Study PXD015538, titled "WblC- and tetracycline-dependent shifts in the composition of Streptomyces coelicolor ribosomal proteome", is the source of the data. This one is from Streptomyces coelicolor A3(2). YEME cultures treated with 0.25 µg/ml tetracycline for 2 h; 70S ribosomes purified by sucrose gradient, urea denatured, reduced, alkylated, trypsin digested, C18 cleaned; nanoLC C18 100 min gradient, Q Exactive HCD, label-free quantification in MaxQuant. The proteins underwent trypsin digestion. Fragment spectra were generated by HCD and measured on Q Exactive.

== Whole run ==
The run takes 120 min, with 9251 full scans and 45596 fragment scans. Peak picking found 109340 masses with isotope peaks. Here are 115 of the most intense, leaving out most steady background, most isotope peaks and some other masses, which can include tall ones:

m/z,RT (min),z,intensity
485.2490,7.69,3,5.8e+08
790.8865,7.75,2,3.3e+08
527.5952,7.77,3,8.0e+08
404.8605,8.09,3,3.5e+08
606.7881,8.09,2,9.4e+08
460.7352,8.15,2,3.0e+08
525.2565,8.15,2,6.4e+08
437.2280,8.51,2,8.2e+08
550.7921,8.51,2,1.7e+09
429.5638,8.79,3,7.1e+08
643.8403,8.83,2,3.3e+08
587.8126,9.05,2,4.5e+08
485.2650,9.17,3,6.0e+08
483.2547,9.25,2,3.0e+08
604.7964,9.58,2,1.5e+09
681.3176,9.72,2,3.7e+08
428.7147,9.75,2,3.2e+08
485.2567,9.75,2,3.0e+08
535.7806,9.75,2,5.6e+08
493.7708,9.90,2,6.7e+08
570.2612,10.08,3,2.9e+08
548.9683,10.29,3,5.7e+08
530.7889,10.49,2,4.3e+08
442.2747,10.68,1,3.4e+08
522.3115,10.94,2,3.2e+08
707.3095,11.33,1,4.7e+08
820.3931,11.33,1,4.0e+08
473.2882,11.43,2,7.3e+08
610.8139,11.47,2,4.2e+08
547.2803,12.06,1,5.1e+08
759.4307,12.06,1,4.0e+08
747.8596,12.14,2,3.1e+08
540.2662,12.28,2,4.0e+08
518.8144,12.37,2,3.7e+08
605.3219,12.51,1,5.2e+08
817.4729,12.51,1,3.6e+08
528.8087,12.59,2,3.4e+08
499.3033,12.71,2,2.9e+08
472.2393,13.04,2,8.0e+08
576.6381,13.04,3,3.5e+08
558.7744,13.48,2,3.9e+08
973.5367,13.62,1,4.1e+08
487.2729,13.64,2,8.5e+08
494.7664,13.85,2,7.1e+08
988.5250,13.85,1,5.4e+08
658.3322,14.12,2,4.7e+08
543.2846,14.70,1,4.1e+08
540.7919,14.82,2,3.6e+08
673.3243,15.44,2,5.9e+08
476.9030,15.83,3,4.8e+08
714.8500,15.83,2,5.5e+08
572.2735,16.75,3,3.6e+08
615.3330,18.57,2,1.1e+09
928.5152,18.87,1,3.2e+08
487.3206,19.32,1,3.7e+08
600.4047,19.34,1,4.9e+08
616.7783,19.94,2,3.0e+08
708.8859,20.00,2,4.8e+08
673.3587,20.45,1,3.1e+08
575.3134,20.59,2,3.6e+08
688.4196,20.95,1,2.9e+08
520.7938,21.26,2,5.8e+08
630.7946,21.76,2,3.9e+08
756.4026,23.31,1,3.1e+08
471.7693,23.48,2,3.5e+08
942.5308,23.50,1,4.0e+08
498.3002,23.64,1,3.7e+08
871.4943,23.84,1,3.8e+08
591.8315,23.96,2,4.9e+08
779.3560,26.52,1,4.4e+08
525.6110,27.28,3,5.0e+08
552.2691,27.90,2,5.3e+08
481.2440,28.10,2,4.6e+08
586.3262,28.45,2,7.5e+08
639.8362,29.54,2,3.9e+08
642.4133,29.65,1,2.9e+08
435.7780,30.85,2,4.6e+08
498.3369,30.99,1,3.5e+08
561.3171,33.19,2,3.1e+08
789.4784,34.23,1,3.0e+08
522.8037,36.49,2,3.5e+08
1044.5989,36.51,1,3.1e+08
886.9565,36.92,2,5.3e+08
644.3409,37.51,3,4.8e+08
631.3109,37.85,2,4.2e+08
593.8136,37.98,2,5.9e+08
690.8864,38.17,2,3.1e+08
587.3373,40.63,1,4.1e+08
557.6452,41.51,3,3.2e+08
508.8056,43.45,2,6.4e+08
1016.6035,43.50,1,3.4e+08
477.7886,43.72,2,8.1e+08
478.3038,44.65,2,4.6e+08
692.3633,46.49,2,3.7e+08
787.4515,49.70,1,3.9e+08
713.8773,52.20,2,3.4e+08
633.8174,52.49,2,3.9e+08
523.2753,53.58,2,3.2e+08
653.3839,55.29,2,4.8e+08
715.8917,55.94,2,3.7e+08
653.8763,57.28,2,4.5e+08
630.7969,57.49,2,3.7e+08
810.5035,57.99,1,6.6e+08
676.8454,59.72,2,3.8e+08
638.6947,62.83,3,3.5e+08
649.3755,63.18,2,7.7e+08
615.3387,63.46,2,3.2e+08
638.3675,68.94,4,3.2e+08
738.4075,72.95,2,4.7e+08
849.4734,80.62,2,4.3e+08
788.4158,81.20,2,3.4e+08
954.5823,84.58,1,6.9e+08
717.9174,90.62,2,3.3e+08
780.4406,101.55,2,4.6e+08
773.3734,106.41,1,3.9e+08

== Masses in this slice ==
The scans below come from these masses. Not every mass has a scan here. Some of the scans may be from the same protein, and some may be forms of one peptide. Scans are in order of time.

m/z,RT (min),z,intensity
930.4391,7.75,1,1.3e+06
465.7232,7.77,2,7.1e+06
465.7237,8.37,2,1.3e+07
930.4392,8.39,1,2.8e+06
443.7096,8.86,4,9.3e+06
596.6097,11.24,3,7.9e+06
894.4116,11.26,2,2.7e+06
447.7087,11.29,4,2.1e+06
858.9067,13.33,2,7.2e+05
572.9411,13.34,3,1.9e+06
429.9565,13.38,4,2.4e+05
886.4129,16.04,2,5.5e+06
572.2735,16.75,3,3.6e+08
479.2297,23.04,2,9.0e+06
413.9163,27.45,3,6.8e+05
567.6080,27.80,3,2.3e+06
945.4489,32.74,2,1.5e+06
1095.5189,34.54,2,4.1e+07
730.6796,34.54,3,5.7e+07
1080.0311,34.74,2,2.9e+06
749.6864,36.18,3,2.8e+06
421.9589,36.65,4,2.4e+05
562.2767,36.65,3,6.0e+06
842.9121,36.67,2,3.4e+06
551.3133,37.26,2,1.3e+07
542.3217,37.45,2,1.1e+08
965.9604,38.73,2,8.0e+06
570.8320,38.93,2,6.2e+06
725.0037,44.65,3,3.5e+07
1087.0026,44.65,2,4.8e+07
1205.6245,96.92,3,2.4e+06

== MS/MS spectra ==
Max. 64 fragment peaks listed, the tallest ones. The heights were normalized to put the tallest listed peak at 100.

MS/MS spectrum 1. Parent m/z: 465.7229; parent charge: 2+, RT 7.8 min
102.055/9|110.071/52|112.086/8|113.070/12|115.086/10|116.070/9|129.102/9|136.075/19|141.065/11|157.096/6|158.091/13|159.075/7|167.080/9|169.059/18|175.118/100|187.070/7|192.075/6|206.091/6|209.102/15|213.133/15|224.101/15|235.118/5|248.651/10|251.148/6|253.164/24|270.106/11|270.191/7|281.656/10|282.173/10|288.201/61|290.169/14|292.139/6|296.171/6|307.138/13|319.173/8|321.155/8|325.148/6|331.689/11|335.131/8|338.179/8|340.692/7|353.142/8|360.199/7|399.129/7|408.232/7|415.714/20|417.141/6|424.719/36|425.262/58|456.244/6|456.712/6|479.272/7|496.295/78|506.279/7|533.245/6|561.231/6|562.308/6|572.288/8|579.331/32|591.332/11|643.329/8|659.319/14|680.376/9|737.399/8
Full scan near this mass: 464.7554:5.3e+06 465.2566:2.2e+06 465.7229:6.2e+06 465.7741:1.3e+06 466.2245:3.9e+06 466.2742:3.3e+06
Explained peaks: 175.118: y1+ | 288.201: y2+ | 425.262: y3+ | 496.295: y4+ | 248.651: y4++ | 643.329: y5+ | 187.070: b2+ | 158.091: y1-NH3+ | 270.191: y2-H2O+ | 408.232: y3-NH3+ | 479.272: y4-NH3+ | 579.331: y5-CH4SO+ | 680.376: y6-CH4SO+ | 737.399: y7-CH4SO+ | 169.059: b2-H2O+ | 270.106: b3-H2O+ | 417.141: b4-H2O+ | 102.055: a1+ | 159.075: a2+ | 209.102: internal-AH | 251.148: internal-HL | 110.071: Imm-H | 112.086: Imm-R-NH3
Possible peptides:
- EGTM[+15.9949]AHLR 0.99
Source protein: Large ribosomal subunit protein uL2 (rplB, Q9L0D7)

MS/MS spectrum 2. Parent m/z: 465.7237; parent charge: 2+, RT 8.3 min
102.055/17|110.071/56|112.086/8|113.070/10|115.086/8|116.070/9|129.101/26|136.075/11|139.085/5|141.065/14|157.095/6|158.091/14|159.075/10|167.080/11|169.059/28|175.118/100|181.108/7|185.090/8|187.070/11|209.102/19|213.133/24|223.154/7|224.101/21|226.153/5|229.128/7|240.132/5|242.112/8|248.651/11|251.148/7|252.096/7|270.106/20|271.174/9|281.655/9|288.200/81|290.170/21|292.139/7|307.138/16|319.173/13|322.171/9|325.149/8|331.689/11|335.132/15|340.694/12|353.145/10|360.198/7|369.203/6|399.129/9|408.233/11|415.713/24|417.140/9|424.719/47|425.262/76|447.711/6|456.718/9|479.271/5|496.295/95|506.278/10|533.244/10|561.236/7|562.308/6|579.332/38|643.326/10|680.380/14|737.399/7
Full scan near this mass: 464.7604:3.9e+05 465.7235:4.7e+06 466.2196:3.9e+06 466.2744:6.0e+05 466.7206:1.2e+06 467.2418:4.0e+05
The same precursor as scan 1. The peaks in common include scan 1's b2+, y1+, y2+, y3+, y4+, y4++ and y5+.
Explained peaks: 175.118: y1+ | 288.200: y2+ | 425.262: y3+ | 496.295: y4+ | 248.651: y4++ | 643.326: y5+ | 322.171: y5++ | 187.070: b2+ | 158.091: y1-NH3+ | 271.174: y2-NH3+ | 408.233: y3-NH3+ | 479.271: y4-NH3+ | 579.332: y5-CH4SO+ | 290.170: y5-CH4SO++ | 680.380: y6-CH4SO+ | 737.399: y7-CH4SO+ | 169.059: b2-H2O+ | 270.106: b3-H2O+ | 417.140: b4-H2O+ | 102.055: a1+ | 159.075: a2+ | 456.718: p-H2O++ | 181.108: internal-AH-CO | 209.102: internal-AH | 223.154: internal-HL-CO | 251.148: internal-HL | 110.071: Imm-H | 112.086: Imm-R-NH3
Possible peptides:
- EGTM[+15.9949]AHLR 0.99
Source protein: Large ribosomal subunit protein uL2 (rplB, Q9L0D7)

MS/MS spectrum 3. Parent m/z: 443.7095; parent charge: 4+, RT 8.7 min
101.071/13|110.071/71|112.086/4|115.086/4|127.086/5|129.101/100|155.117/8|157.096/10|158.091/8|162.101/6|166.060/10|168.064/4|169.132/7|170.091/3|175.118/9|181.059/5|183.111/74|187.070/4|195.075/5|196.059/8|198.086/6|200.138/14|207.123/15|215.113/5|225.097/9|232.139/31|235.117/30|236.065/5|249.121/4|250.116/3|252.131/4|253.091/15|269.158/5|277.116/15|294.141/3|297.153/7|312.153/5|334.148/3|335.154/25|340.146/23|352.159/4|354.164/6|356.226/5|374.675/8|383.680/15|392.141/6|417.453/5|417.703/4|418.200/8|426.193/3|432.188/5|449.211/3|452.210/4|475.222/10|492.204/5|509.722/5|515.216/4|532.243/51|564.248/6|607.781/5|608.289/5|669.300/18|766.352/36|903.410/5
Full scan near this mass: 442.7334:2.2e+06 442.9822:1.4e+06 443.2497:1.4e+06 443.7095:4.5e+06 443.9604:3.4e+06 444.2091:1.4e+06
Explained peaks: 175.118: y1+ | 232.139: y2+ | 418.200: y4+ | 475.222: y5+ | 532.243: y6+ | 669.300: y7+ | 335.154: y7++ | 766.352: y8+ | 383.680: y8++ | 903.410: y9+ | 452.210: y9++ | 509.722: y10++ | 340.146: y10+++ | 607.781: y12++ | 158.091: y1-NH3+ | 215.113: y2-NH3+ | 515.216: y6-NH3+ | 374.675: y8-H2O++ | 312.153: internal-PVD | 352.159: internal-VDH | 426.193: internal-NPVD | 449.211: internal-PVDH | 110.071: Imm-H | 112.086: Imm-R-NH3
Possible peptides:
- [+57.0215]-GVVMNPVDHPHGGGEGR 0.35
- GVVM[+57.0215]NPVDHPHGGGEGR 0.30
Localization is not certain.
Source protein: Large ribosomal subunit protein uL2 (rplB, Q9L0D7), if the peptide is right

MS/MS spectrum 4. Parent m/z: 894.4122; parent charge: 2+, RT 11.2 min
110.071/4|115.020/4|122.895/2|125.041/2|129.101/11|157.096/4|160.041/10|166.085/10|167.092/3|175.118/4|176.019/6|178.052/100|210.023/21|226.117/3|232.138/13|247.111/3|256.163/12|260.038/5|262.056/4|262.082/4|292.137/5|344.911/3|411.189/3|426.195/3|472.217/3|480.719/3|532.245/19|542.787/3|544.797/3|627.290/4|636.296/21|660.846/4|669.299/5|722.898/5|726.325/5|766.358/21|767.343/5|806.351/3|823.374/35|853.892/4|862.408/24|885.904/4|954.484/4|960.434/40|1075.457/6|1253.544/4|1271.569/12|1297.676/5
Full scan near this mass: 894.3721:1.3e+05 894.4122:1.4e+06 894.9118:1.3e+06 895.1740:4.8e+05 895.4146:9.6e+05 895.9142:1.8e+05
Explained peaks: 175.118: y1+ | 232.138: y2+ | 532.245: y6+ | 726.325: y7+ | 823.374: y8+ | 960.434: y9+ | 480.719: y9++ | 1075.457: y10+ | 1271.569: y12+ | 636.296: y12++ | 157.096: b2+ | 256.163: b3+ | 806.351: y8-NH3+ | 627.290: y12-H2O++ | 129.101: a2+ | 862.408: p-CH4SO++ | 885.904: p-NH3++ | 247.111: internal-VM[+15.9949] | 262.082: internal-M[+15.9949]N | 292.137: internal-PH[+57.0215] | 426.195: internal-NPVD | 110.071: Imm-H
Possible peptides:
- GVVM[+15.9949]NPVDHPH[+57.0215]GGGEGR 0.65
- GVVM[+15.9949]NPVDH[+57.0215]PHGGGEGR 0.05
Localization is not certain.
Source protein: Large ribosomal subunit protein uL2 (rplB, Q9L0D7), if the peptide is right

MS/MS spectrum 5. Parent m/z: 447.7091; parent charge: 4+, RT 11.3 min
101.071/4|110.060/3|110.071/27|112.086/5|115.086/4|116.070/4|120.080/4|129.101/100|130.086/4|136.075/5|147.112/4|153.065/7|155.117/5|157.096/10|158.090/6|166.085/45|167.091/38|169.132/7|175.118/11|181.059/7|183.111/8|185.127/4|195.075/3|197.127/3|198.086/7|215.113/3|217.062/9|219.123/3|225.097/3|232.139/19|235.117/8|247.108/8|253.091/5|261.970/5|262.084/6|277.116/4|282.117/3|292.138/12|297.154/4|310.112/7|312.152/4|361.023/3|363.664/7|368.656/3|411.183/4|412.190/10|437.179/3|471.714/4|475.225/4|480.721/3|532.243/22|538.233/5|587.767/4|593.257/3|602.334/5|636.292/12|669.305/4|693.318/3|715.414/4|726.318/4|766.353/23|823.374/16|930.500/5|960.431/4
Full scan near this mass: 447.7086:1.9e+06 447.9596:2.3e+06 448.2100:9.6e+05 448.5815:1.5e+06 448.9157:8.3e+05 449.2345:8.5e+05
Explained peaks: 175.118: y1+ | 232.139: y2+ | 475.225: y5+ | 532.243: y6+ | 726.318: y7+ | 363.664: y7++ | 823.374: y8+ | 412.190: y8++ | 960.431: y9+ | 480.721: y9++ | 538.233: y10++ | 587.767: y11++ | 636.292: y12++ | 693.318: y13++ | 157.096: b2+ | 158.090: y1-NH3+ | 215.113: y2-NH3+ | 471.714: y9-H2O++ | 129.101: a2+ | 169.132: internal-PV-CO | 197.127: internal-PV | 225.097: internal-DH-CO | 235.117: internal-HP | 247.108: internal-VM[+15.9949] | 253.091: internal-DH | 262.084: internal-M[+15.9949]N | 292.138: internal-PH[+57.0215] | 312.152: internal-PVD | 110.071: Imm-H | 112.086: Imm-R-NH3
Possible peptides:
- GVVM[+15.9949]NPVDHPH[+57.0215]GGGEGR 0.70
Source protein: Large ribosomal subunit protein uL2 (rplB, Q9L0D7), if the peptide is right

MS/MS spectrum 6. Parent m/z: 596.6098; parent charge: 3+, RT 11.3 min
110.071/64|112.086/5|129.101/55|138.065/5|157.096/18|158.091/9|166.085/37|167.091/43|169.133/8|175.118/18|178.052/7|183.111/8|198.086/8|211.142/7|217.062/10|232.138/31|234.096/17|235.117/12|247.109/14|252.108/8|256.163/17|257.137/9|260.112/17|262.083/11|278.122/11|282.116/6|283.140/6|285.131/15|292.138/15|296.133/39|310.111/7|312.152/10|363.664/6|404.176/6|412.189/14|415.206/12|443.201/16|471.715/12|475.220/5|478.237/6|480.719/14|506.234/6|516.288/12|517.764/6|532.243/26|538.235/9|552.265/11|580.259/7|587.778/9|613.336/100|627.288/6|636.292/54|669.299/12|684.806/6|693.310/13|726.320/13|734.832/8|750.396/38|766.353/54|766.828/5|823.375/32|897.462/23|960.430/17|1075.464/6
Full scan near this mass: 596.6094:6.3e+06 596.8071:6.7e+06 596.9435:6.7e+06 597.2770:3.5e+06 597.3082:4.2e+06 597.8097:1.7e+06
Explained peaks: 175.118: y1+ | 232.138: y2+ | 475.220: y5+ | 532.243: y6+ | 726.320: y7+ | 363.664: y7++ | 823.375: y8+ | 412.189: y8++ | 960.430: y9+ | 480.719: y9++ | 1075.464: y10+ | 538.235: y10++ | 636.292: y12++ | 693.310: y13++ | 766.828: y14++ | 157.096: b2+ | 256.163: b3+ | 158.091: y1-NH3+ | 471.715: y9-H2O++ | 627.288: y12-H2O++ | 684.806: y13-NH3++ | 734.832: y14-CH4SO++ | 129.101: a2+ | 235.117: internal-HP | 247.109: internal-VM[+15.9949] | 252.108: internal-H[+57.0215]G | 262.083: internal-M[+15.9949]N | 292.138: internal-PH[+57.0215] | 312.152: internal-PVD | 110.071: Imm-H | 112.086: Imm-R-NH3
Possible peptides:
- GVVM[+15.9949]NPVDHPH[+57.0215]GGGEGR 0.70
Source protein: Large ribosomal subunit protein uL2 (rplB, Q9L0D7), if the peptide is right

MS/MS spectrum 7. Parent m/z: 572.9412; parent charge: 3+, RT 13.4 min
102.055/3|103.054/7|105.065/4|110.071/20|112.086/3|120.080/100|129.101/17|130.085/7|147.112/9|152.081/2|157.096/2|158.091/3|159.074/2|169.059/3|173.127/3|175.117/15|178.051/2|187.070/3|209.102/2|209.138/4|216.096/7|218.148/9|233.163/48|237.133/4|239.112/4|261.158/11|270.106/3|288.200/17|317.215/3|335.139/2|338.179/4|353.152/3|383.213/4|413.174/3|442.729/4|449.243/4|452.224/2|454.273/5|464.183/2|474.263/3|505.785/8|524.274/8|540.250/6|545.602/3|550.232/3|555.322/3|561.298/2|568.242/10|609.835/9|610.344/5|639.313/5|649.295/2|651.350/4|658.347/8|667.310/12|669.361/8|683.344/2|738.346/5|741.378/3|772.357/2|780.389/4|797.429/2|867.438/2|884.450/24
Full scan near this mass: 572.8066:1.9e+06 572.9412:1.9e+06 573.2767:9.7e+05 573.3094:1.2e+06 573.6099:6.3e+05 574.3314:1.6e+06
Against scan 2, the neutral mass is about 786.37 Da heavier. Recurring here: that scan's b2+, y1+ and y2+.
Explained peaks: 175.117: y1+ | 288.200: y2+ | 474.263: y4+ | 561.298: y5+ | 658.347: y6+ | 187.070: b2+ | 158.091: y1-NH3+ | 741.378: y7-CH4SO+ | 169.059: b2-H2O+ | 270.106: b3-H2O+ | 102.055: a1+ | 159.074: a2+ | 110.071: Imm-H | 112.086: Imm-R-NH3
Possible peptides:
- EGTM[+15.9949]AHLRM[+15.9949]PSGEIR 0.90
Source protein: Large ribosomal subunit protein uL2 (rplB, Q9L0D7)
Apparently also in the isolation window: FLSQNTHVAK (2+), giving 147.112: y1+ | 218.148: y2+ | 261.158: b2+ | 317.215: y3+ | 454.273: y4+ | 555.322: y5+ | 669.361: y6+ | 884.450: y8+

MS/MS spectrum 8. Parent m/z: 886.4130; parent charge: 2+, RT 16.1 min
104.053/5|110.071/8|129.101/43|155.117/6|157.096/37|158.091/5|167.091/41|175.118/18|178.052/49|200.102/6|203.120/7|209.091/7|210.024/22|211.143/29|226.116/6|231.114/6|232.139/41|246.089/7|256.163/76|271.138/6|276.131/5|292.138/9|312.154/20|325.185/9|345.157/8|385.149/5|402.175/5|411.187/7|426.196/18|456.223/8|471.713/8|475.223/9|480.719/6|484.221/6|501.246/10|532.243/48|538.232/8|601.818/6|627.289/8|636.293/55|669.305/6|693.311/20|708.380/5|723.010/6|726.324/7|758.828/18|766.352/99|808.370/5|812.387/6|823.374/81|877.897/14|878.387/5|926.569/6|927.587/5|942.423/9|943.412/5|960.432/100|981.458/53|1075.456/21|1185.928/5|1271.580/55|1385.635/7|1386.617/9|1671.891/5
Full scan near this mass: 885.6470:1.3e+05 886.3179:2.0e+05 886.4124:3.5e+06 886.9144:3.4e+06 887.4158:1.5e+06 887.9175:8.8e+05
Explained peaks: 175.118: y1+ | 232.139: y2+ | 475.223: y5+ | 532.243: y6+ | 726.324: y7+ | 823.374: y8+ | 960.432: y9+ | 480.719: y9++ | 1075.456: y10+ | 538.232: y10++ | 1271.580: y12+ | 636.293: y12++ | 1385.635: y13+ | 693.311: y13++ | 758.828: y14++ | 808.370: y15++ | 157.096: b2+ | 256.163: b3+ | 501.246: b5+ | 812.387: b8+ | 158.091: y1-NH3+ | 942.423: y9-H2O+ | 943.412: y9-NH3+ | 471.713: y9-H2O++ | 627.289: y12-H2O++ | 484.221: b5-NH3+ | 669.305: b13-NH3++ | 129.101: a2+ | 877.897: p-NH3++ | 203.120: internal-VM-CO | 231.114: internal-VM | 246.089: internal-MN | 292.138: internal-PH[+57.0215] | 312.154: internal-PVD | 345.157: internal-VMN | 426.196: internal-NPVD | 104.053: Imm-M | 110.071: Imm-H
Possible peptides:
- GVVMNPVDHPH[+57.0215]GGGEGR 0.45
- GVVMNPVDH[+57.0215]PHGGGEGR 0.30
Localization is not certain.
Source protein: Large ribosomal subunit protein uL2 (rplB, Q9L0D7), if the peptide is right

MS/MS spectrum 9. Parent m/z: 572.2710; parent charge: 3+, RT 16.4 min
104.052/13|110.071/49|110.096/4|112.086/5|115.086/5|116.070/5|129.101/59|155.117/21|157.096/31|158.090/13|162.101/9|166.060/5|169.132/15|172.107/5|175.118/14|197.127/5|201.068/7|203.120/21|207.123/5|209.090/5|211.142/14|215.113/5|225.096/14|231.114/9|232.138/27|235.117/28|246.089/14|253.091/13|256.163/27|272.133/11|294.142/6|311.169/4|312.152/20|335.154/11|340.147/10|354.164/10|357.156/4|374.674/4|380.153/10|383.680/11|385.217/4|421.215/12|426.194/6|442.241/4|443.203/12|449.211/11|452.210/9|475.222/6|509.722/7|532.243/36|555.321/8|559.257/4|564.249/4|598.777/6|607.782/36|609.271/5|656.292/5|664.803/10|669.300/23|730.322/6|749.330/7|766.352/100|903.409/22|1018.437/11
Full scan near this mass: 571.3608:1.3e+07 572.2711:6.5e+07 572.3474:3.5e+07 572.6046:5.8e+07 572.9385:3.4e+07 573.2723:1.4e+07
Explained peaks: 175.118: y1+ | 232.138: y2+ | 475.222: y5+ | 532.243: y6+ | 669.300: y7+ | 335.154: y7++ | 766.352: y8+ | 383.680: y8++ | 903.409: y9+ | 452.210: y9++ | 1018.437: y10+ | 509.722: y10++ | 559.257: y11++ | 607.782: y12++ | 664.803: y13++ | 730.322: y14++ | 157.096: b2+ | 256.163: b3+ | 158.090: y1-NH3+ | 215.113: y2-NH3+ | 749.330: y8-NH3+ | 374.674: y8-H2O++ | 443.203: y9-H2O++ | 598.777: y12-H2O++ | 656.292: y13-NH3++ | 129.101: a2+ | 169.132: internal-PV-CO | 197.127: internal-PV | 203.120: internal-VM-CO | 207.123: internal-HP-CO | 225.096: internal-DH-CO | 231.114: internal-VM | 235.117: internal-HP | 246.089: internal-MN | 253.091: internal-DH | 311.169: internal-NPV | 312.152: internal-PVD | 426.194: internal-NPVD | 449.211: internal-PVDH | 104.052: Imm-M | 110.071: Imm-H | 112.086: Imm-R-NH3
Possible peptides:
- GVVMNPVDHPHGGGEGR 0.99
Source protein: Large ribosomal subunit protein uL2 (rplB, Q9L0D7)

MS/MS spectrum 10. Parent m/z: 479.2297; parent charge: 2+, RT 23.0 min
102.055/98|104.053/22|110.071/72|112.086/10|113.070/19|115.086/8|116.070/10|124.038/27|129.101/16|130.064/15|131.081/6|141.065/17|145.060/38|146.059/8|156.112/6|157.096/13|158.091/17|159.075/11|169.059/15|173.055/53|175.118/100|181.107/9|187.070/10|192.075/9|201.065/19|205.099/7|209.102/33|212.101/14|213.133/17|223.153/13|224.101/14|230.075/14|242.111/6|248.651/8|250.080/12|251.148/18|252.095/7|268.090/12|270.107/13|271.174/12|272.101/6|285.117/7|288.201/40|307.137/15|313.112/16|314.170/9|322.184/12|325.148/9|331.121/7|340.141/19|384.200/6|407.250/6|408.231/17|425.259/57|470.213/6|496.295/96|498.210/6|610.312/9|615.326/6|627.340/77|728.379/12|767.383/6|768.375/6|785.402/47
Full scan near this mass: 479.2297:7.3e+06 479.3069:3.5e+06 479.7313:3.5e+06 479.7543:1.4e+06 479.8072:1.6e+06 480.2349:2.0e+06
Against scan 2, this peptide measures about 27.01 Da heavier. Shared peaks include that scan's y1+, y2+, y3+, y4+ and y4++.
Explained peaks: 175.118: y1+ | 288.201: y2+ | 425.259: y3+ | 496.295: y4+ | 248.651: y4++ | 627.340: y5+ | 314.170: y5++ | 728.379: y6+ | 785.402: y7+ | 173.055: b1+ | 230.075: b2+ | 331.121: b3+ | 158.091: y1-NH3+ | 271.174: y2-NH3+ | 407.250: y3-H2O+ | 408.231: y3-NH3+ | 610.312: y5-NH3+ | 768.375: y7-NH3+ | 384.200: y7-H2O++ | 313.112: b3-H2O+ | 145.060: a1+ | 131.081: internal-GT-CO | 141.065: internal-GT-H2O | 159.075: internal-GT | 181.107: internal-AH-CO | 209.102: internal-AH | 223.153: internal-HL-CO | 251.148: internal-HL | 322.184: internal-AHL | 340.141: internal-MAH | 102.055: Imm-E | 104.053: Imm-M | 110.071: Imm-H | 112.086: Imm-R-NH3
Possible peptides:
- [+43.0058]-EGTMAHLR 0.90
Source protein: Large ribosomal subunit protein uL2 (rplB, Q9L0D7)

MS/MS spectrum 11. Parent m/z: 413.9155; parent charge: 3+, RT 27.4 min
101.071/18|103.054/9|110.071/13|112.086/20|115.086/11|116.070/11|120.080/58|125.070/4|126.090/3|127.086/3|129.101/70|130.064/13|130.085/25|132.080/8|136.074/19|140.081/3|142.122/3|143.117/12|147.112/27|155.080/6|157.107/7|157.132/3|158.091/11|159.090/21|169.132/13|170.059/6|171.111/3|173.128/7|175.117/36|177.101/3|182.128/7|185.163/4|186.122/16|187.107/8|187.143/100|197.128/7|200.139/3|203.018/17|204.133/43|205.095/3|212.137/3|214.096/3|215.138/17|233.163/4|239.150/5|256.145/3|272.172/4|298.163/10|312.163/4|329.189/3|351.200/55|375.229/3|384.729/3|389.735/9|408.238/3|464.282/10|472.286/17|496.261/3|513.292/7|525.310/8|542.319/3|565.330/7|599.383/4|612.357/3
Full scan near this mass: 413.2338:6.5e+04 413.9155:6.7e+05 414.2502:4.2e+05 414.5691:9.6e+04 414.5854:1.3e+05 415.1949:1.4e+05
Explained peaks: 175.117: y1+ | 375.229: y3+ | 472.286: y4+ | 542.319: y9++ | 513.292: b4+ | 612.357: b5+ | 384.729: b6++ | 157.107: y1-H2O+ | 158.091: y1-NH3+ | 496.261: b4-NH3+ | 298.163: b5-NH3++ | 408.238: p-NH3+++ | 112.086: Imm-R-NH3 | 159.090: Imm-W
Possible peptides:
- RWLGVRPTVR 0.90
Source protein: Large ribosomal subunit protein uL2 (rplB, Q9L0D7)

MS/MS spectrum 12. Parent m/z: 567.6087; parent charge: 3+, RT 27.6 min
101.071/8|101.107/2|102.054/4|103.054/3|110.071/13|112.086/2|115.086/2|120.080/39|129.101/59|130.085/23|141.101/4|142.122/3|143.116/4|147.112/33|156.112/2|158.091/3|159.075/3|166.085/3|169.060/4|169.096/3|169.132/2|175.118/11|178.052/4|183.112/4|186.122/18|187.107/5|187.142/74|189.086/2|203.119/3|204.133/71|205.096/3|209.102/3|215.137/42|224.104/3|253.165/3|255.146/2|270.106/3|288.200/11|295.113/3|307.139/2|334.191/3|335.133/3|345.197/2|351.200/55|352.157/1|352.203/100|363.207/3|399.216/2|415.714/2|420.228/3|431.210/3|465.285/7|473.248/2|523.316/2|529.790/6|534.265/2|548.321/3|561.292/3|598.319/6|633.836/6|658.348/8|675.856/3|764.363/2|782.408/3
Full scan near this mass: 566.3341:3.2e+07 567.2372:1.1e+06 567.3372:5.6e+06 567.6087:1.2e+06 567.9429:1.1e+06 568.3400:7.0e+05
Compared with scan 7, the neutral mass is about 16.00 Da lighter. Recurring here: that scan's y1+, y2+, y5+ and y6+.
Explained peaks: 175.118: y1+ | 288.200: y2+ | 561.292: y5+ | 658.348: y6+ | 473.248: y8++ | 529.790: y9++ | 598.319: y10++ | 633.836: y11++ | 158.091: y1-NH3+ | 169.060: b2-H2O+ | 270.106: b3-H2O+ | 102.054: a1+ | 159.075: a2+ | 110.071: Imm-H | 112.086: Imm-R-NH3
Possible peptides:
- EGTM[+15.9949]AHLRMPSGEIR 0.90
Source protein: Large ribosomal subunit protein uL2 (rplB, Q9L0D7)

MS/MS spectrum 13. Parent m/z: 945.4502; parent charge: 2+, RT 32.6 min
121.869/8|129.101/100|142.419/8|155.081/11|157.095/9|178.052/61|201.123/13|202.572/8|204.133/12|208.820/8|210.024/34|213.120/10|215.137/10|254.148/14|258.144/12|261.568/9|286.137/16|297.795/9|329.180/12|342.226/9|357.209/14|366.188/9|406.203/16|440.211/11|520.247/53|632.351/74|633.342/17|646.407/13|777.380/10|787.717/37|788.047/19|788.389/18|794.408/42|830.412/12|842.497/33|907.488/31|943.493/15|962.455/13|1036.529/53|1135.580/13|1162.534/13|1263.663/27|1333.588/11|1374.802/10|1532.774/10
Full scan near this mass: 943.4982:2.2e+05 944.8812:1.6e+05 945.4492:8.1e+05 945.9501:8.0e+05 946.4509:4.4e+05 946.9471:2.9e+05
Explained peaks: 204.133: y2+ | 406.203: y3+ | 520.247: y4+ | 633.342: y5+ | 962.455: y8+ | 1162.534: y10+ | 1333.588: y12+ | 329.180: b4+ | 129.101: y1-H2O+ | 155.081: b2-H2O+ | 254.148: b3-H2O+ | 440.211: b5-H2O+
Possible peptides:
- ATVGEVGNAEQSNINW[+15.9949]GK 0.40
Source protein: Large ribosomal subunit protein uL2 (rplB, Q9L0D7), if the peptide is right

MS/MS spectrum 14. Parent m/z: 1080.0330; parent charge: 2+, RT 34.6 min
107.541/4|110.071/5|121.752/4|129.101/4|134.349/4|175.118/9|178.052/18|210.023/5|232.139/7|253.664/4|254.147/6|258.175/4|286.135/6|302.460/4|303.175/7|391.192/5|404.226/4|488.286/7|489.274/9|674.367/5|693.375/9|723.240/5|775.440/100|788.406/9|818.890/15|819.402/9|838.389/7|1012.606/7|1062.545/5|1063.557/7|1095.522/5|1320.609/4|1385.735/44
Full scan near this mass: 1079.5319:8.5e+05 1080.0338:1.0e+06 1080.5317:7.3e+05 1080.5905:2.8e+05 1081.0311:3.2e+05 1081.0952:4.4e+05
Explained peaks: 175.118: y1+ | 232.139: y2+ | 303.175: y3+ | 488.286: y5+ | 674.367: y6+ | 788.406: y7+ | 254.147: b3-H2O+
Possible peptides:
- ATVGEVGNAEQSNINWGKAGR with an M+1 precursor 0.90
Source protein: Large ribosomal subunit protein uL2 (rplB, Q9L0D7)

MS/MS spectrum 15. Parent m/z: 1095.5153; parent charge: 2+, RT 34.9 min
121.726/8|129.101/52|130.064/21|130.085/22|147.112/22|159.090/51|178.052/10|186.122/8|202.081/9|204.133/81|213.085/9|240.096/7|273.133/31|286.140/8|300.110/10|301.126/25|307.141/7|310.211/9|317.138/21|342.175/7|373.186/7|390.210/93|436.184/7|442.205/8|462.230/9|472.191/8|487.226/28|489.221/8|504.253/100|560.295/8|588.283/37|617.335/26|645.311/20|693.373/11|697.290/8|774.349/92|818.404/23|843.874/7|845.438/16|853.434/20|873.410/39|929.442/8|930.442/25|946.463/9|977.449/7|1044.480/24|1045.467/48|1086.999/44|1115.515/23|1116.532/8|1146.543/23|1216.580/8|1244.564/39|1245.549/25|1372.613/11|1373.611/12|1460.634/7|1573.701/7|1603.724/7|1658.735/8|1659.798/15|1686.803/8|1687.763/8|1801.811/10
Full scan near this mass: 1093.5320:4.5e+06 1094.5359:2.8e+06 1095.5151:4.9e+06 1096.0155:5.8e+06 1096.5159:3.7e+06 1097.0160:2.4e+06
Explained peaks: 147.112: y1+ | 204.133: y2+ | 390.210: y3+ | 504.253: y4+ | 617.335: y5+ | 818.404: y7+ | 946.463: y8+ | 1146.543: y10+ | 317.138: b2+ | 489.221: b4+ | 588.283: b5+ | 645.311: b6+ | 774.349: b7+ | 873.410: b8+ | 930.442: b9+ | 1044.480: b10+ | 1115.515: b11+ | 1244.564: b12+ | 1372.613: b13+ | 1573.701: b15+ | 1686.803: b16+ | 843.874: b16++ | 129.101: y1-H2O+ | 130.085: y1-NH3+ | 186.122: y2-H2O+ | 373.186: y3-NH3+ | 487.226: y4-NH3+ | 929.442: y8-NH3+ | 300.110: b2-NH3+ | 472.191: b4-NH3+ | 560.295: a5+ | 1086.999: p-NH3++ | 202.081: internal-SN | 273.133: internal-NW-CO | 286.140: internal-VGE | 301.126: internal-NW | 342.175: internal-NIN | 159.090: Imm-W | 1373.611: b13+ M+1
Possible peptides:
- C[+57.0215]RATVGEVGNAEQSNINWGK 0.99
Source protein: Large ribosomal subunit protein uL2 (rplB, Q9L0D7)

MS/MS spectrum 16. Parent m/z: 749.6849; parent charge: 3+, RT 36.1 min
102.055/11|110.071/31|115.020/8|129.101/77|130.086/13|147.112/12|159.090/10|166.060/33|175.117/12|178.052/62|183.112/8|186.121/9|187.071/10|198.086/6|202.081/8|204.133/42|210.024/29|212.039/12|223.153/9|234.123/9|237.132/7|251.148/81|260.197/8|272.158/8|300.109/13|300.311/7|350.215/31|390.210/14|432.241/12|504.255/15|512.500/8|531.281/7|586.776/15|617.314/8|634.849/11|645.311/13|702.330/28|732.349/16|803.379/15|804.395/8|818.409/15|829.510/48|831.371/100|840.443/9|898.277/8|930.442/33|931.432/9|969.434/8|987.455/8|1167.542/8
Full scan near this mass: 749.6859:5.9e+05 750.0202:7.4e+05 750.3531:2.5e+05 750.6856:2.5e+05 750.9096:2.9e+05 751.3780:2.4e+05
Explained peaks: 147.112: y1+ | 204.133: y2+ | 390.210: y3+ | 504.255: y4+ | 818.409: y7+ | 645.311: b5+ | 702.330: b6+ | 831.371: b7+ | 930.442: b8+ | 987.455: b9+ | 586.776: b11++ | 129.101: y1-H2O+ | 130.086: y1-NH3+ | 186.121: y2-H2O+ | 969.434: b9-H2O+ | 617.314: a5+ | 803.379: a7+ | 272.158: internal-ATV | 102.055: Imm-E | 159.090: Imm-W
Possible peptides:
- [+57.0215]-C[+57.0215]RATVGEVGNAEQSNINWGK 0.45
Source protein: Large ribosomal subunit protein uL2 (rplB, Q9L0D7), if the peptide is right

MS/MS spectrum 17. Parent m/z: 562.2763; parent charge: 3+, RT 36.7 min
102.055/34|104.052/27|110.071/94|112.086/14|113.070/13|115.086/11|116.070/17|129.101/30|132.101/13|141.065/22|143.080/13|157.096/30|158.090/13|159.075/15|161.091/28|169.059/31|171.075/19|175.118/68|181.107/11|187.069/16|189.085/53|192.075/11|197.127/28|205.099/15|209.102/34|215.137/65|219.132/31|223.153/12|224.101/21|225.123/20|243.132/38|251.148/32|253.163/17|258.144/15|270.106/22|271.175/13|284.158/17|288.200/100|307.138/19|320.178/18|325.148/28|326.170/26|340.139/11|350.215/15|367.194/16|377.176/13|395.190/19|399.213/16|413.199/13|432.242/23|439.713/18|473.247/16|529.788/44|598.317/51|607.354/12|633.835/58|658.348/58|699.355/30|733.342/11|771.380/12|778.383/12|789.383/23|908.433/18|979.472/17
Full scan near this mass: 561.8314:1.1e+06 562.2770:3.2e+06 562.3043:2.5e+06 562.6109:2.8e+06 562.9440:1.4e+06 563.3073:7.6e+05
Against scan 12, this peptide measures about 16.00 Da lighter. The peaks in common include scan 12's y1+, y2+, y6+, y8++, y9++, y10++ and y11++.
Explained peaks: 175.118: y1+ | 288.200: y2+ | 658.348: y6+ | 789.383: y7+ | 473.247: y8++ | 529.788: y9++ | 598.317: y10++ | 633.835: y11++ | 699.355: y12++ | 778.383: y14++ | 187.069: b2+ | 158.090: y1-NH3+ | 271.175: y2-NH3+ | 771.380: y7-H2O+ | 169.059: b2-H2O+ | 270.106: b3-H2O+ | 439.713: b8-H2O++ | 102.055: a1+ | 159.075: a2+ | 181.107: internal-AH-CO | 209.102: internal-AH | 215.137: internal-EI-CO | 223.153: internal-HL-CO | 225.123: internal-EI-H2O | 243.132: internal-EI | 251.148: internal-HL | 340.139: internal-MAH | 104.052: Imm-M | 110.071: Imm-H | 112.086: Imm-R-NH3
Possible peptides:
- EGTMAHLRMPSGEIR 0.99
Source protein: Large ribosomal subunit protein uL2 (rplB, Q9L0D7)

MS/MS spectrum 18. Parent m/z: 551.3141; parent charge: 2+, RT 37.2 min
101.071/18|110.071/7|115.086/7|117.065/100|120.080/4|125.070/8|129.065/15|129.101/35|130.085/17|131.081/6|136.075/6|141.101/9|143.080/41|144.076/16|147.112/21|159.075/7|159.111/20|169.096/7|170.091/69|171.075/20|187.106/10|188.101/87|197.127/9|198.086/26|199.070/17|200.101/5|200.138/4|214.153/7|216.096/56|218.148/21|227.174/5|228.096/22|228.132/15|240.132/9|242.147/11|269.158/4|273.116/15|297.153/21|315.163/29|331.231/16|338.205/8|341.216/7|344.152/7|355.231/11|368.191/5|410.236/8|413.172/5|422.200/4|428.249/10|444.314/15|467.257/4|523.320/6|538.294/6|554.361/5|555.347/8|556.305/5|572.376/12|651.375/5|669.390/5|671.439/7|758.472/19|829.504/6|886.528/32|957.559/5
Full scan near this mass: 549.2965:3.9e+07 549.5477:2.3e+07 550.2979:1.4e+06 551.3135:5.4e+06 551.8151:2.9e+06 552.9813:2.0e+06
Explained peaks: 147.112: y1+ | 218.148: y2+ | 331.231: y3+ | 444.314: y4+ | 572.376: y5+ | 671.439: y6+ | 758.472: y7+ | 829.504: y8+ | 886.528: y9+ | 957.559: y10+ | 216.096: b2+ | 273.116: b3+ | 344.152: b4+ | 129.101: y1-H2O+ | 130.085: y1-NH3+ | 200.138: y2-H2O+ | 555.347: y5-NH3+ | 198.086: b2-H2O+ | 413.172: b5-H2O+ | 117.065: a1+ | 188.101: a2+ | 129.065: internal-AG | 131.081: internal-AS-CO | 159.075: internal-AS | 159.111: internal-SV-CO | 169.096: internal-SV-H2O | 187.106: internal-SV | 200.101: internal-AGA | 214.153: internal-QL-CO | 227.174: internal-LL | 228.132: internal-VQ | 242.147: internal-QL | 297.153: internal-SVQ-H2O | 315.163: internal-SVQ | 341.216: internal-VQL | 355.231: internal-QLL | 428.249: internal-SVQL | 101.071: Imm-Q
Possible peptides:
- [+57.0215]-SAGASVQLLAK 0.85
Source protein: Large ribosomal subunit protein uL2 (rplB, Q9L0D7)

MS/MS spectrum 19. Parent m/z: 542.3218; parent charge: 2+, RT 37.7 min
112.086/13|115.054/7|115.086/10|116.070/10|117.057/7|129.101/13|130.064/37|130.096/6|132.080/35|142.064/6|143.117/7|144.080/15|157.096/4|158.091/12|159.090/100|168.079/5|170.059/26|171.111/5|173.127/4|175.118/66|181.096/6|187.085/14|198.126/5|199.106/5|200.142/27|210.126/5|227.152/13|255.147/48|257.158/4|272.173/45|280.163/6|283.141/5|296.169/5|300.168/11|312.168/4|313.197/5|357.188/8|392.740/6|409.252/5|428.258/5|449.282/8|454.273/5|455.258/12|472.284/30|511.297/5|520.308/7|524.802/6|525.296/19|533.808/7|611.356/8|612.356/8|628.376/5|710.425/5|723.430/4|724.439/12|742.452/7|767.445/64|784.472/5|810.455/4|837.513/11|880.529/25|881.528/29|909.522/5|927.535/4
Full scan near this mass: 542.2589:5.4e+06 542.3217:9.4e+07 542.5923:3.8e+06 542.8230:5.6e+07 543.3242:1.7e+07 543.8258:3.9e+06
Relative to scan 11, the neutral mass is about 156.10 Da lighter. Recurring here: that scan's y1+ and y4+. Shifted by that mass: that scan's b4+ to 357.188 (b3+ here).
Explained peaks: 175.118: y1+ | 472.284: y4+ | 784.472: y7+ | 392.740: y7++ | 449.282: y8++ | 300.168: b2+ | 357.188: b3+ | 612.356: b5+ | 810.455: b7+ | 909.522: b8+ | 158.091: y1-NH3+ | 257.158: y2-NH3+ | 454.273: y4-H2O+ | 455.258: y4-NH3+ | 611.356: y5-NH3+ | 710.425: y6-NH3+ | 767.445: y7-NH3+ | 880.529: y8-NH3+ | 272.173: a2+ | 881.528: a8+ | 533.808: p-NH3++ | 129.101: internal-GV-CO | 143.117: internal-LG-CO | 157.096: internal-GV | 171.111: internal-LG | 181.096: internal-PT-H2O | 199.106: internal-PT | 313.197: internal-GVR | 112.086: Imm-R-NH3 | 159.090: Imm-W
Possible peptides:
- WLGVRPTVR 0.99
Source protein: Large ribosomal subunit protein uL2 (rplB, Q9L0D7)

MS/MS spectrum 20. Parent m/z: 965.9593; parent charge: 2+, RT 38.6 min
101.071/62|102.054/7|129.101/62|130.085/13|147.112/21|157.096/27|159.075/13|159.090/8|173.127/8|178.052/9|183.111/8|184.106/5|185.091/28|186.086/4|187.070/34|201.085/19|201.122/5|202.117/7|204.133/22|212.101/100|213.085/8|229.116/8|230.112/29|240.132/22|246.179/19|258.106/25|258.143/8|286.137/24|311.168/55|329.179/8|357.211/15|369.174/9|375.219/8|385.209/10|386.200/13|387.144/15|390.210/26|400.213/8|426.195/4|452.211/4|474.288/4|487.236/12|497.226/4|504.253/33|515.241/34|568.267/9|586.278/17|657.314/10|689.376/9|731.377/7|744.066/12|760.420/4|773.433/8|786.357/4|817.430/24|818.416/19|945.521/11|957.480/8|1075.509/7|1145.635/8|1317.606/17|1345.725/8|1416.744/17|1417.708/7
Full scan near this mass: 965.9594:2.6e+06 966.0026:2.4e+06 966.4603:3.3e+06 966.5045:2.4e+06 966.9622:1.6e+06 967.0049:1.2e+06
Against scan 15, this peptide measures about 259.11 Da lighter. Shared peaks include scan 15's y1+, y2+, y3+, y4+ and y7+. Moved by the same mass: scan 15's b4+ to 230.112 (b2+ here), b5+ to 329.179 (b3+ here), b6+ to 386.200 (b4+ here), b7+ to 515.241 (b5+ here).
Explained peaks: 147.112: y1+ | 204.133: y2+ | 390.210: y3+ | 504.253: y4+ | 731.377: y6+ | 818.416: y7+ | 1075.509: y9+ | 1317.606: y12+ | 230.112: b2+ | 329.179: b3+ | 386.200: b4+ | 515.241: b5+ | 129.101: y1-H2O+ | 130.085: y1-NH3+ | 212.101: b2-H2O+ | 311.168: b3-H2O+ | 497.226: b5-H2O+ | 101.071: a1+ | 202.117: a2+ | 157.096: internal-VG | 159.075: internal-GE-CO | 173.127: internal-TV-CO | 183.111: internal-TV-H2O | 186.086: internal-NA | 187.070: internal-GE | 201.085: internal-AE | 201.122: internal-TV | 229.116: internal-EV | 240.132: internal-TVG-H2O | 258.106: internal-EQ | 258.143: internal-TVG | 286.137: internal-VGE | 102.054: Imm-E | 159.090: Imm-W
Possible peptides:
- [+57.0215]-ATVGEVGNAEQSNINWGK 0.70
Source protein: Large ribosomal subunit protein uL2 (rplB, Q9L0D7), if the peptide is right

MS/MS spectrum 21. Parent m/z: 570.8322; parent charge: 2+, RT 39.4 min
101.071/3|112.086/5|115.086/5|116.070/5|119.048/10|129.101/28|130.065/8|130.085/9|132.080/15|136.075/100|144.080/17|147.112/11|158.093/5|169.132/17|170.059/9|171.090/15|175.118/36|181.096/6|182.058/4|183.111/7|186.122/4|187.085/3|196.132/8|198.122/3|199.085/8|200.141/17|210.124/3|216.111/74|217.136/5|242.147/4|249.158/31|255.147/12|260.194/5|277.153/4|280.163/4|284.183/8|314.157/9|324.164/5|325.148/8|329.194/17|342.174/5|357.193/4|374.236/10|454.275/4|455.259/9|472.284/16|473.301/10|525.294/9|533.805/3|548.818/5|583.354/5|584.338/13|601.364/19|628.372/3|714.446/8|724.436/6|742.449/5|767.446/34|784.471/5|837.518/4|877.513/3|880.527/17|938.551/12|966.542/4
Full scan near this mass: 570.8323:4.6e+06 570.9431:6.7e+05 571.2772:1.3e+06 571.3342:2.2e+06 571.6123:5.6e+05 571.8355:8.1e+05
Explained peaks: 175.118: y1+ | 472.284: y4+ | 784.471: y7+ | 357.193: b2+ | 966.542: b8+ | 158.093: y1-NH3+ | 454.275: y4-H2O+ | 455.259: y4-NH3+ | 767.446: y7-NH3+ | 880.527: y8-NH3+ | 216.111: a1+ | 329.194: a2+ | 938.551: a8+ | 112.086: Imm-R-NH3
Possible peptides:
- [+57.0215]-WLGVRPTVR 0.30
Source protein: Large ribosomal subunit protein uL2 (rplB, Q9L0D7), if the peptide is right

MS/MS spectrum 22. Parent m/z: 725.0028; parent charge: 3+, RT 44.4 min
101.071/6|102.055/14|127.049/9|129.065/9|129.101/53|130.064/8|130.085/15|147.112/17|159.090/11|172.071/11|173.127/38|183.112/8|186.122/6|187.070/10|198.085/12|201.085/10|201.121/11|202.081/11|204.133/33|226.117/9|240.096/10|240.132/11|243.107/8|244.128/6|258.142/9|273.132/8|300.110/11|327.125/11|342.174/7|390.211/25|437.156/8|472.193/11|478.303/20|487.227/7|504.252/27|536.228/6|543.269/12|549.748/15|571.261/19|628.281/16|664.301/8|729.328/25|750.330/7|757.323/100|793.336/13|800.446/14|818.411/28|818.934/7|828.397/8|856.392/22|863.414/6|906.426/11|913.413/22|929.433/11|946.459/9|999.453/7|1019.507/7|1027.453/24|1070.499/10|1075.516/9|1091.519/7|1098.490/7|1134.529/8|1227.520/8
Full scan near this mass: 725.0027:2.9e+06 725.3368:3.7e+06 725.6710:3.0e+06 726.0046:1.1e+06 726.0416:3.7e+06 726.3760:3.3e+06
Relative to scan 15, the neutral mass is about 17.03 Da lighter. Recurring here: that scan's y1+, y2+, y3+, y4+, y7+ and y8+. Shifted by that mass: scan 15's b2+ to 300.110, b4+ to 472.193, b5+ to 571.261, b6+ to 628.281, b7+ to 757.323.
Explained peaks: 147.112: y1+ | 204.133: y2+ | 390.211: y3+ | 504.252: y4+ | 818.411: y7+ | 946.459: y8+ | 1075.516: y9+ | 300.110: b2+ | 472.193: b4+ | 571.261: b5+ | 628.281: b6+ | 757.323: b7+ | 856.392: b8+ | 913.413: b9+ | 1027.453: b10+ | 1098.490: b11+ | 549.748: b11++ | 129.101: y1-H2O+ | 130.085: y1-NH3+ | 186.122: y2-H2O+ | 487.227: y4-NH3+ | 929.433: y8-NH3+ | 543.269: a5+ | 729.328: a7+ | 828.397: a8+ | 999.453: a10+ | 1070.499: a11+ | 172.071: internal-GN | 173.127: internal-TV-CO | 183.112: internal-TV-H2O | 187.070: internal-GE | 201.085: internal-AE | 201.121: internal-TV | 202.081: internal-SN | 240.132: internal-TVG-H2O | 243.107: internal-GNA | 258.142: internal-TVG | 342.174: internal-NIN | 101.071: Imm-Q | 102.055: Imm-E | 159.090: Imm-W
Possible peptides:
- C[+39.9949]RATVGEVGNAEQSNINWGK 0.75
Source protein: Large ribosomal subunit protein uL2 (rplB, Q9L0D7), if the peptide is right

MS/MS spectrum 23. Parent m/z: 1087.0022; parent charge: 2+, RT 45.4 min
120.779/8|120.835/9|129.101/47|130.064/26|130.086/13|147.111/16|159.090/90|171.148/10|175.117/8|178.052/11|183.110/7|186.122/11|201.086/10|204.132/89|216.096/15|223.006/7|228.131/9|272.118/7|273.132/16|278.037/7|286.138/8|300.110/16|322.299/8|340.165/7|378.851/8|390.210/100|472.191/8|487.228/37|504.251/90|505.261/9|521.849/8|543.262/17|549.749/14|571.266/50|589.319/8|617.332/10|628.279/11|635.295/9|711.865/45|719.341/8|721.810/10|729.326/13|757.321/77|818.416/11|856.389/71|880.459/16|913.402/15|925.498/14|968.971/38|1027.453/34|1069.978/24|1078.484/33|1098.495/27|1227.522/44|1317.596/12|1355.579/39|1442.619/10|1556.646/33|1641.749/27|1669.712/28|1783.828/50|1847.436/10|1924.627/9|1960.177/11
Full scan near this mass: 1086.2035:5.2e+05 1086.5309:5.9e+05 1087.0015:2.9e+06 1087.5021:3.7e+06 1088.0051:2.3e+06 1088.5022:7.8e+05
Relative to scan 15, the neutral mass is about 17.03 Da lighter. Recurring here: that scan's y1+, y2+, y3+, y4+, y5+ and y7+. Moved by the same mass: scan 15's b2+ to 300.110, b4+ to 472.191, b5+ to 571.266, b6+ to 628.279, b7+ to 757.321.
Explained peaks: 147.111: y1+ | 204.132: y2+ | 390.210: y3+ | 504.251: y4+ | 617.332: y5+ | 818.416: y7+ | 1317.596: y12+ | 300.110: b2+ | 472.191: b4+ | 571.266: b5+ | 628.279: b6+ | 757.321: b7+ | 856.389: b8+ | 913.402: b9+ | 1027.453: b10+ | 1098.495: b11+ | 549.749: b11++ | 1227.522: b12+ | 1355.579: b13+ | 1442.619: b14+ | 721.810: b14++ | 1556.646: b15+ | 129.101: y1-H2O+ | 130.086: y1-NH3+ | 186.122: y2-H2O+ | 487.228: y4-NH3+ | 272.118: a2+ | 543.262: a5+ | 729.326: a7+ | 1078.484: p-NH3++ | 201.086: internal-AE | 216.096: internal-QS | 228.131: internal-NI | 286.138: internal-VGE | 159.090: Imm-W
Possible peptides:
- C[+39.9949]RATVGEVGNAEQSNINWGK 0.75
Source protein: Large ribosomal subunit protein uL2 (rplB, Q9L0D7), if the peptide is right

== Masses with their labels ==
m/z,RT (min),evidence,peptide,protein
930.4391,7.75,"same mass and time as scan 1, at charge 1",EGTM[+15.9949]AHLR,rplB
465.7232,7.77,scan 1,EGTM[+15.9949]AHLR,rplB
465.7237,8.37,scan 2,EGTM[+15.9949]AHLR,rplB
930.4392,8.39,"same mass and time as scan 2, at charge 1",EGTM[+15.9949]AHLR,rplB
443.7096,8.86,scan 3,[+57.0215]-GVVMNPVDHPHGGGEGR (only a guess),"rplB, if the peptide is right"
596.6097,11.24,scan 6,GVVM[+15.9949]NPVDHPH[+57.0215]GGGEGR (uncertain),"rplB, if the peptide is right"
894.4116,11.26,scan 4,GVVM[+15.9949]NPVDHPH[+57.0215]GGGEGR (uncertain),"rplB, if the peptide is right"
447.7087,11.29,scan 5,GVVM[+15.9949]NPVDHPH[+57.0215]GGGEGR (uncertain),"rplB, if the peptide is right"
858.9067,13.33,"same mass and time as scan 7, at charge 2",EGTM[+15.9949]AHLRM[+15.9949]PSGEIR,rplB
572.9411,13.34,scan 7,EGTM[+15.9949]AHLRM[+15.9949]PSGEIR,rplB
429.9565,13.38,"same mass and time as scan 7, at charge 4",EGTM[+15.9949]AHLRM[+15.9949]PSGEIR,rplB
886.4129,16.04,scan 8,GVVMNPVDHPH[+57.0215]GGGEGR (only a guess),"rplB, if the peptide is right"
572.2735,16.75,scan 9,GVVMNPVDHPHGGGEGR,rplB
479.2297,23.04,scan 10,[+43.0058]-EGTMAHLR,rplB
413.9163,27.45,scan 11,RWLGVRPTVR,rplB
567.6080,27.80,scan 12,EGTM[+15.9949]AHLRMPSGEIR,rplB
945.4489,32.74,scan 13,ATVGEVGNAEQSNINW[+15.9949]GK (only a guess),"rplB, if the peptide is right"
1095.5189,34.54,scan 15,C[+57.0215]RATVGEVGNAEQSNINWGK,rplB
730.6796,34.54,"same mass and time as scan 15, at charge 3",C[+57.0215]RATVGEVGNAEQSNINWGK,rplB
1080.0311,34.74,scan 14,ATVGEVGNAEQSNINWGKAGR with an M+1 precursor,rplB
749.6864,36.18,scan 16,[+57.0215]-C[+57.0215]RATVGEVGNAEQSNINWGK (only a guess),"rplB, if the peptide is right"
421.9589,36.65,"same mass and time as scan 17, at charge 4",EGTMAHLRMPSGEIR,rplB
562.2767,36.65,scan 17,EGTMAHLRMPSGEIR,rplB
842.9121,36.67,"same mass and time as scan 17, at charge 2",EGTMAHLRMPSGEIR,rplB
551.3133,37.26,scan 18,[+57.0215]-SAGASVQLLAK,rplB
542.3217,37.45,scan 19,WLGVRPTVR,rplB
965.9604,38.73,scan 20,[+57.0215]-ATVGEVGNAEQSNINWGK (uncertain),"rplB, if the peptide is right"
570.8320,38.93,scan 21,[+57.0215]-WLGVRPTVR (only a guess),"rplB, if the peptide is right"
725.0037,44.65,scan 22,C[+39.9949]RATVGEVGNAEQSNINWGK (uncertain),"rplB, if the peptide is right"
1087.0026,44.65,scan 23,C[+39.9949]RATVGEVGNAEQSNINWGK (uncertain),"rplB, if the peptide is right"
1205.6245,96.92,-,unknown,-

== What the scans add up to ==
- Scans 1, 2, 7, 9, 10, 11, 12, 14, 15, 17, 18 and 19: 8 peptides of Large ribosomal subunit protein uL2 (rplB, Q9L0D7). These scans cover residues 158-183, 189-211 and 213-239 of its 278 residues. Scans 3, 4, 5, 6, 8, 13, 16, 20, 21, 22 and 23 may belong here too.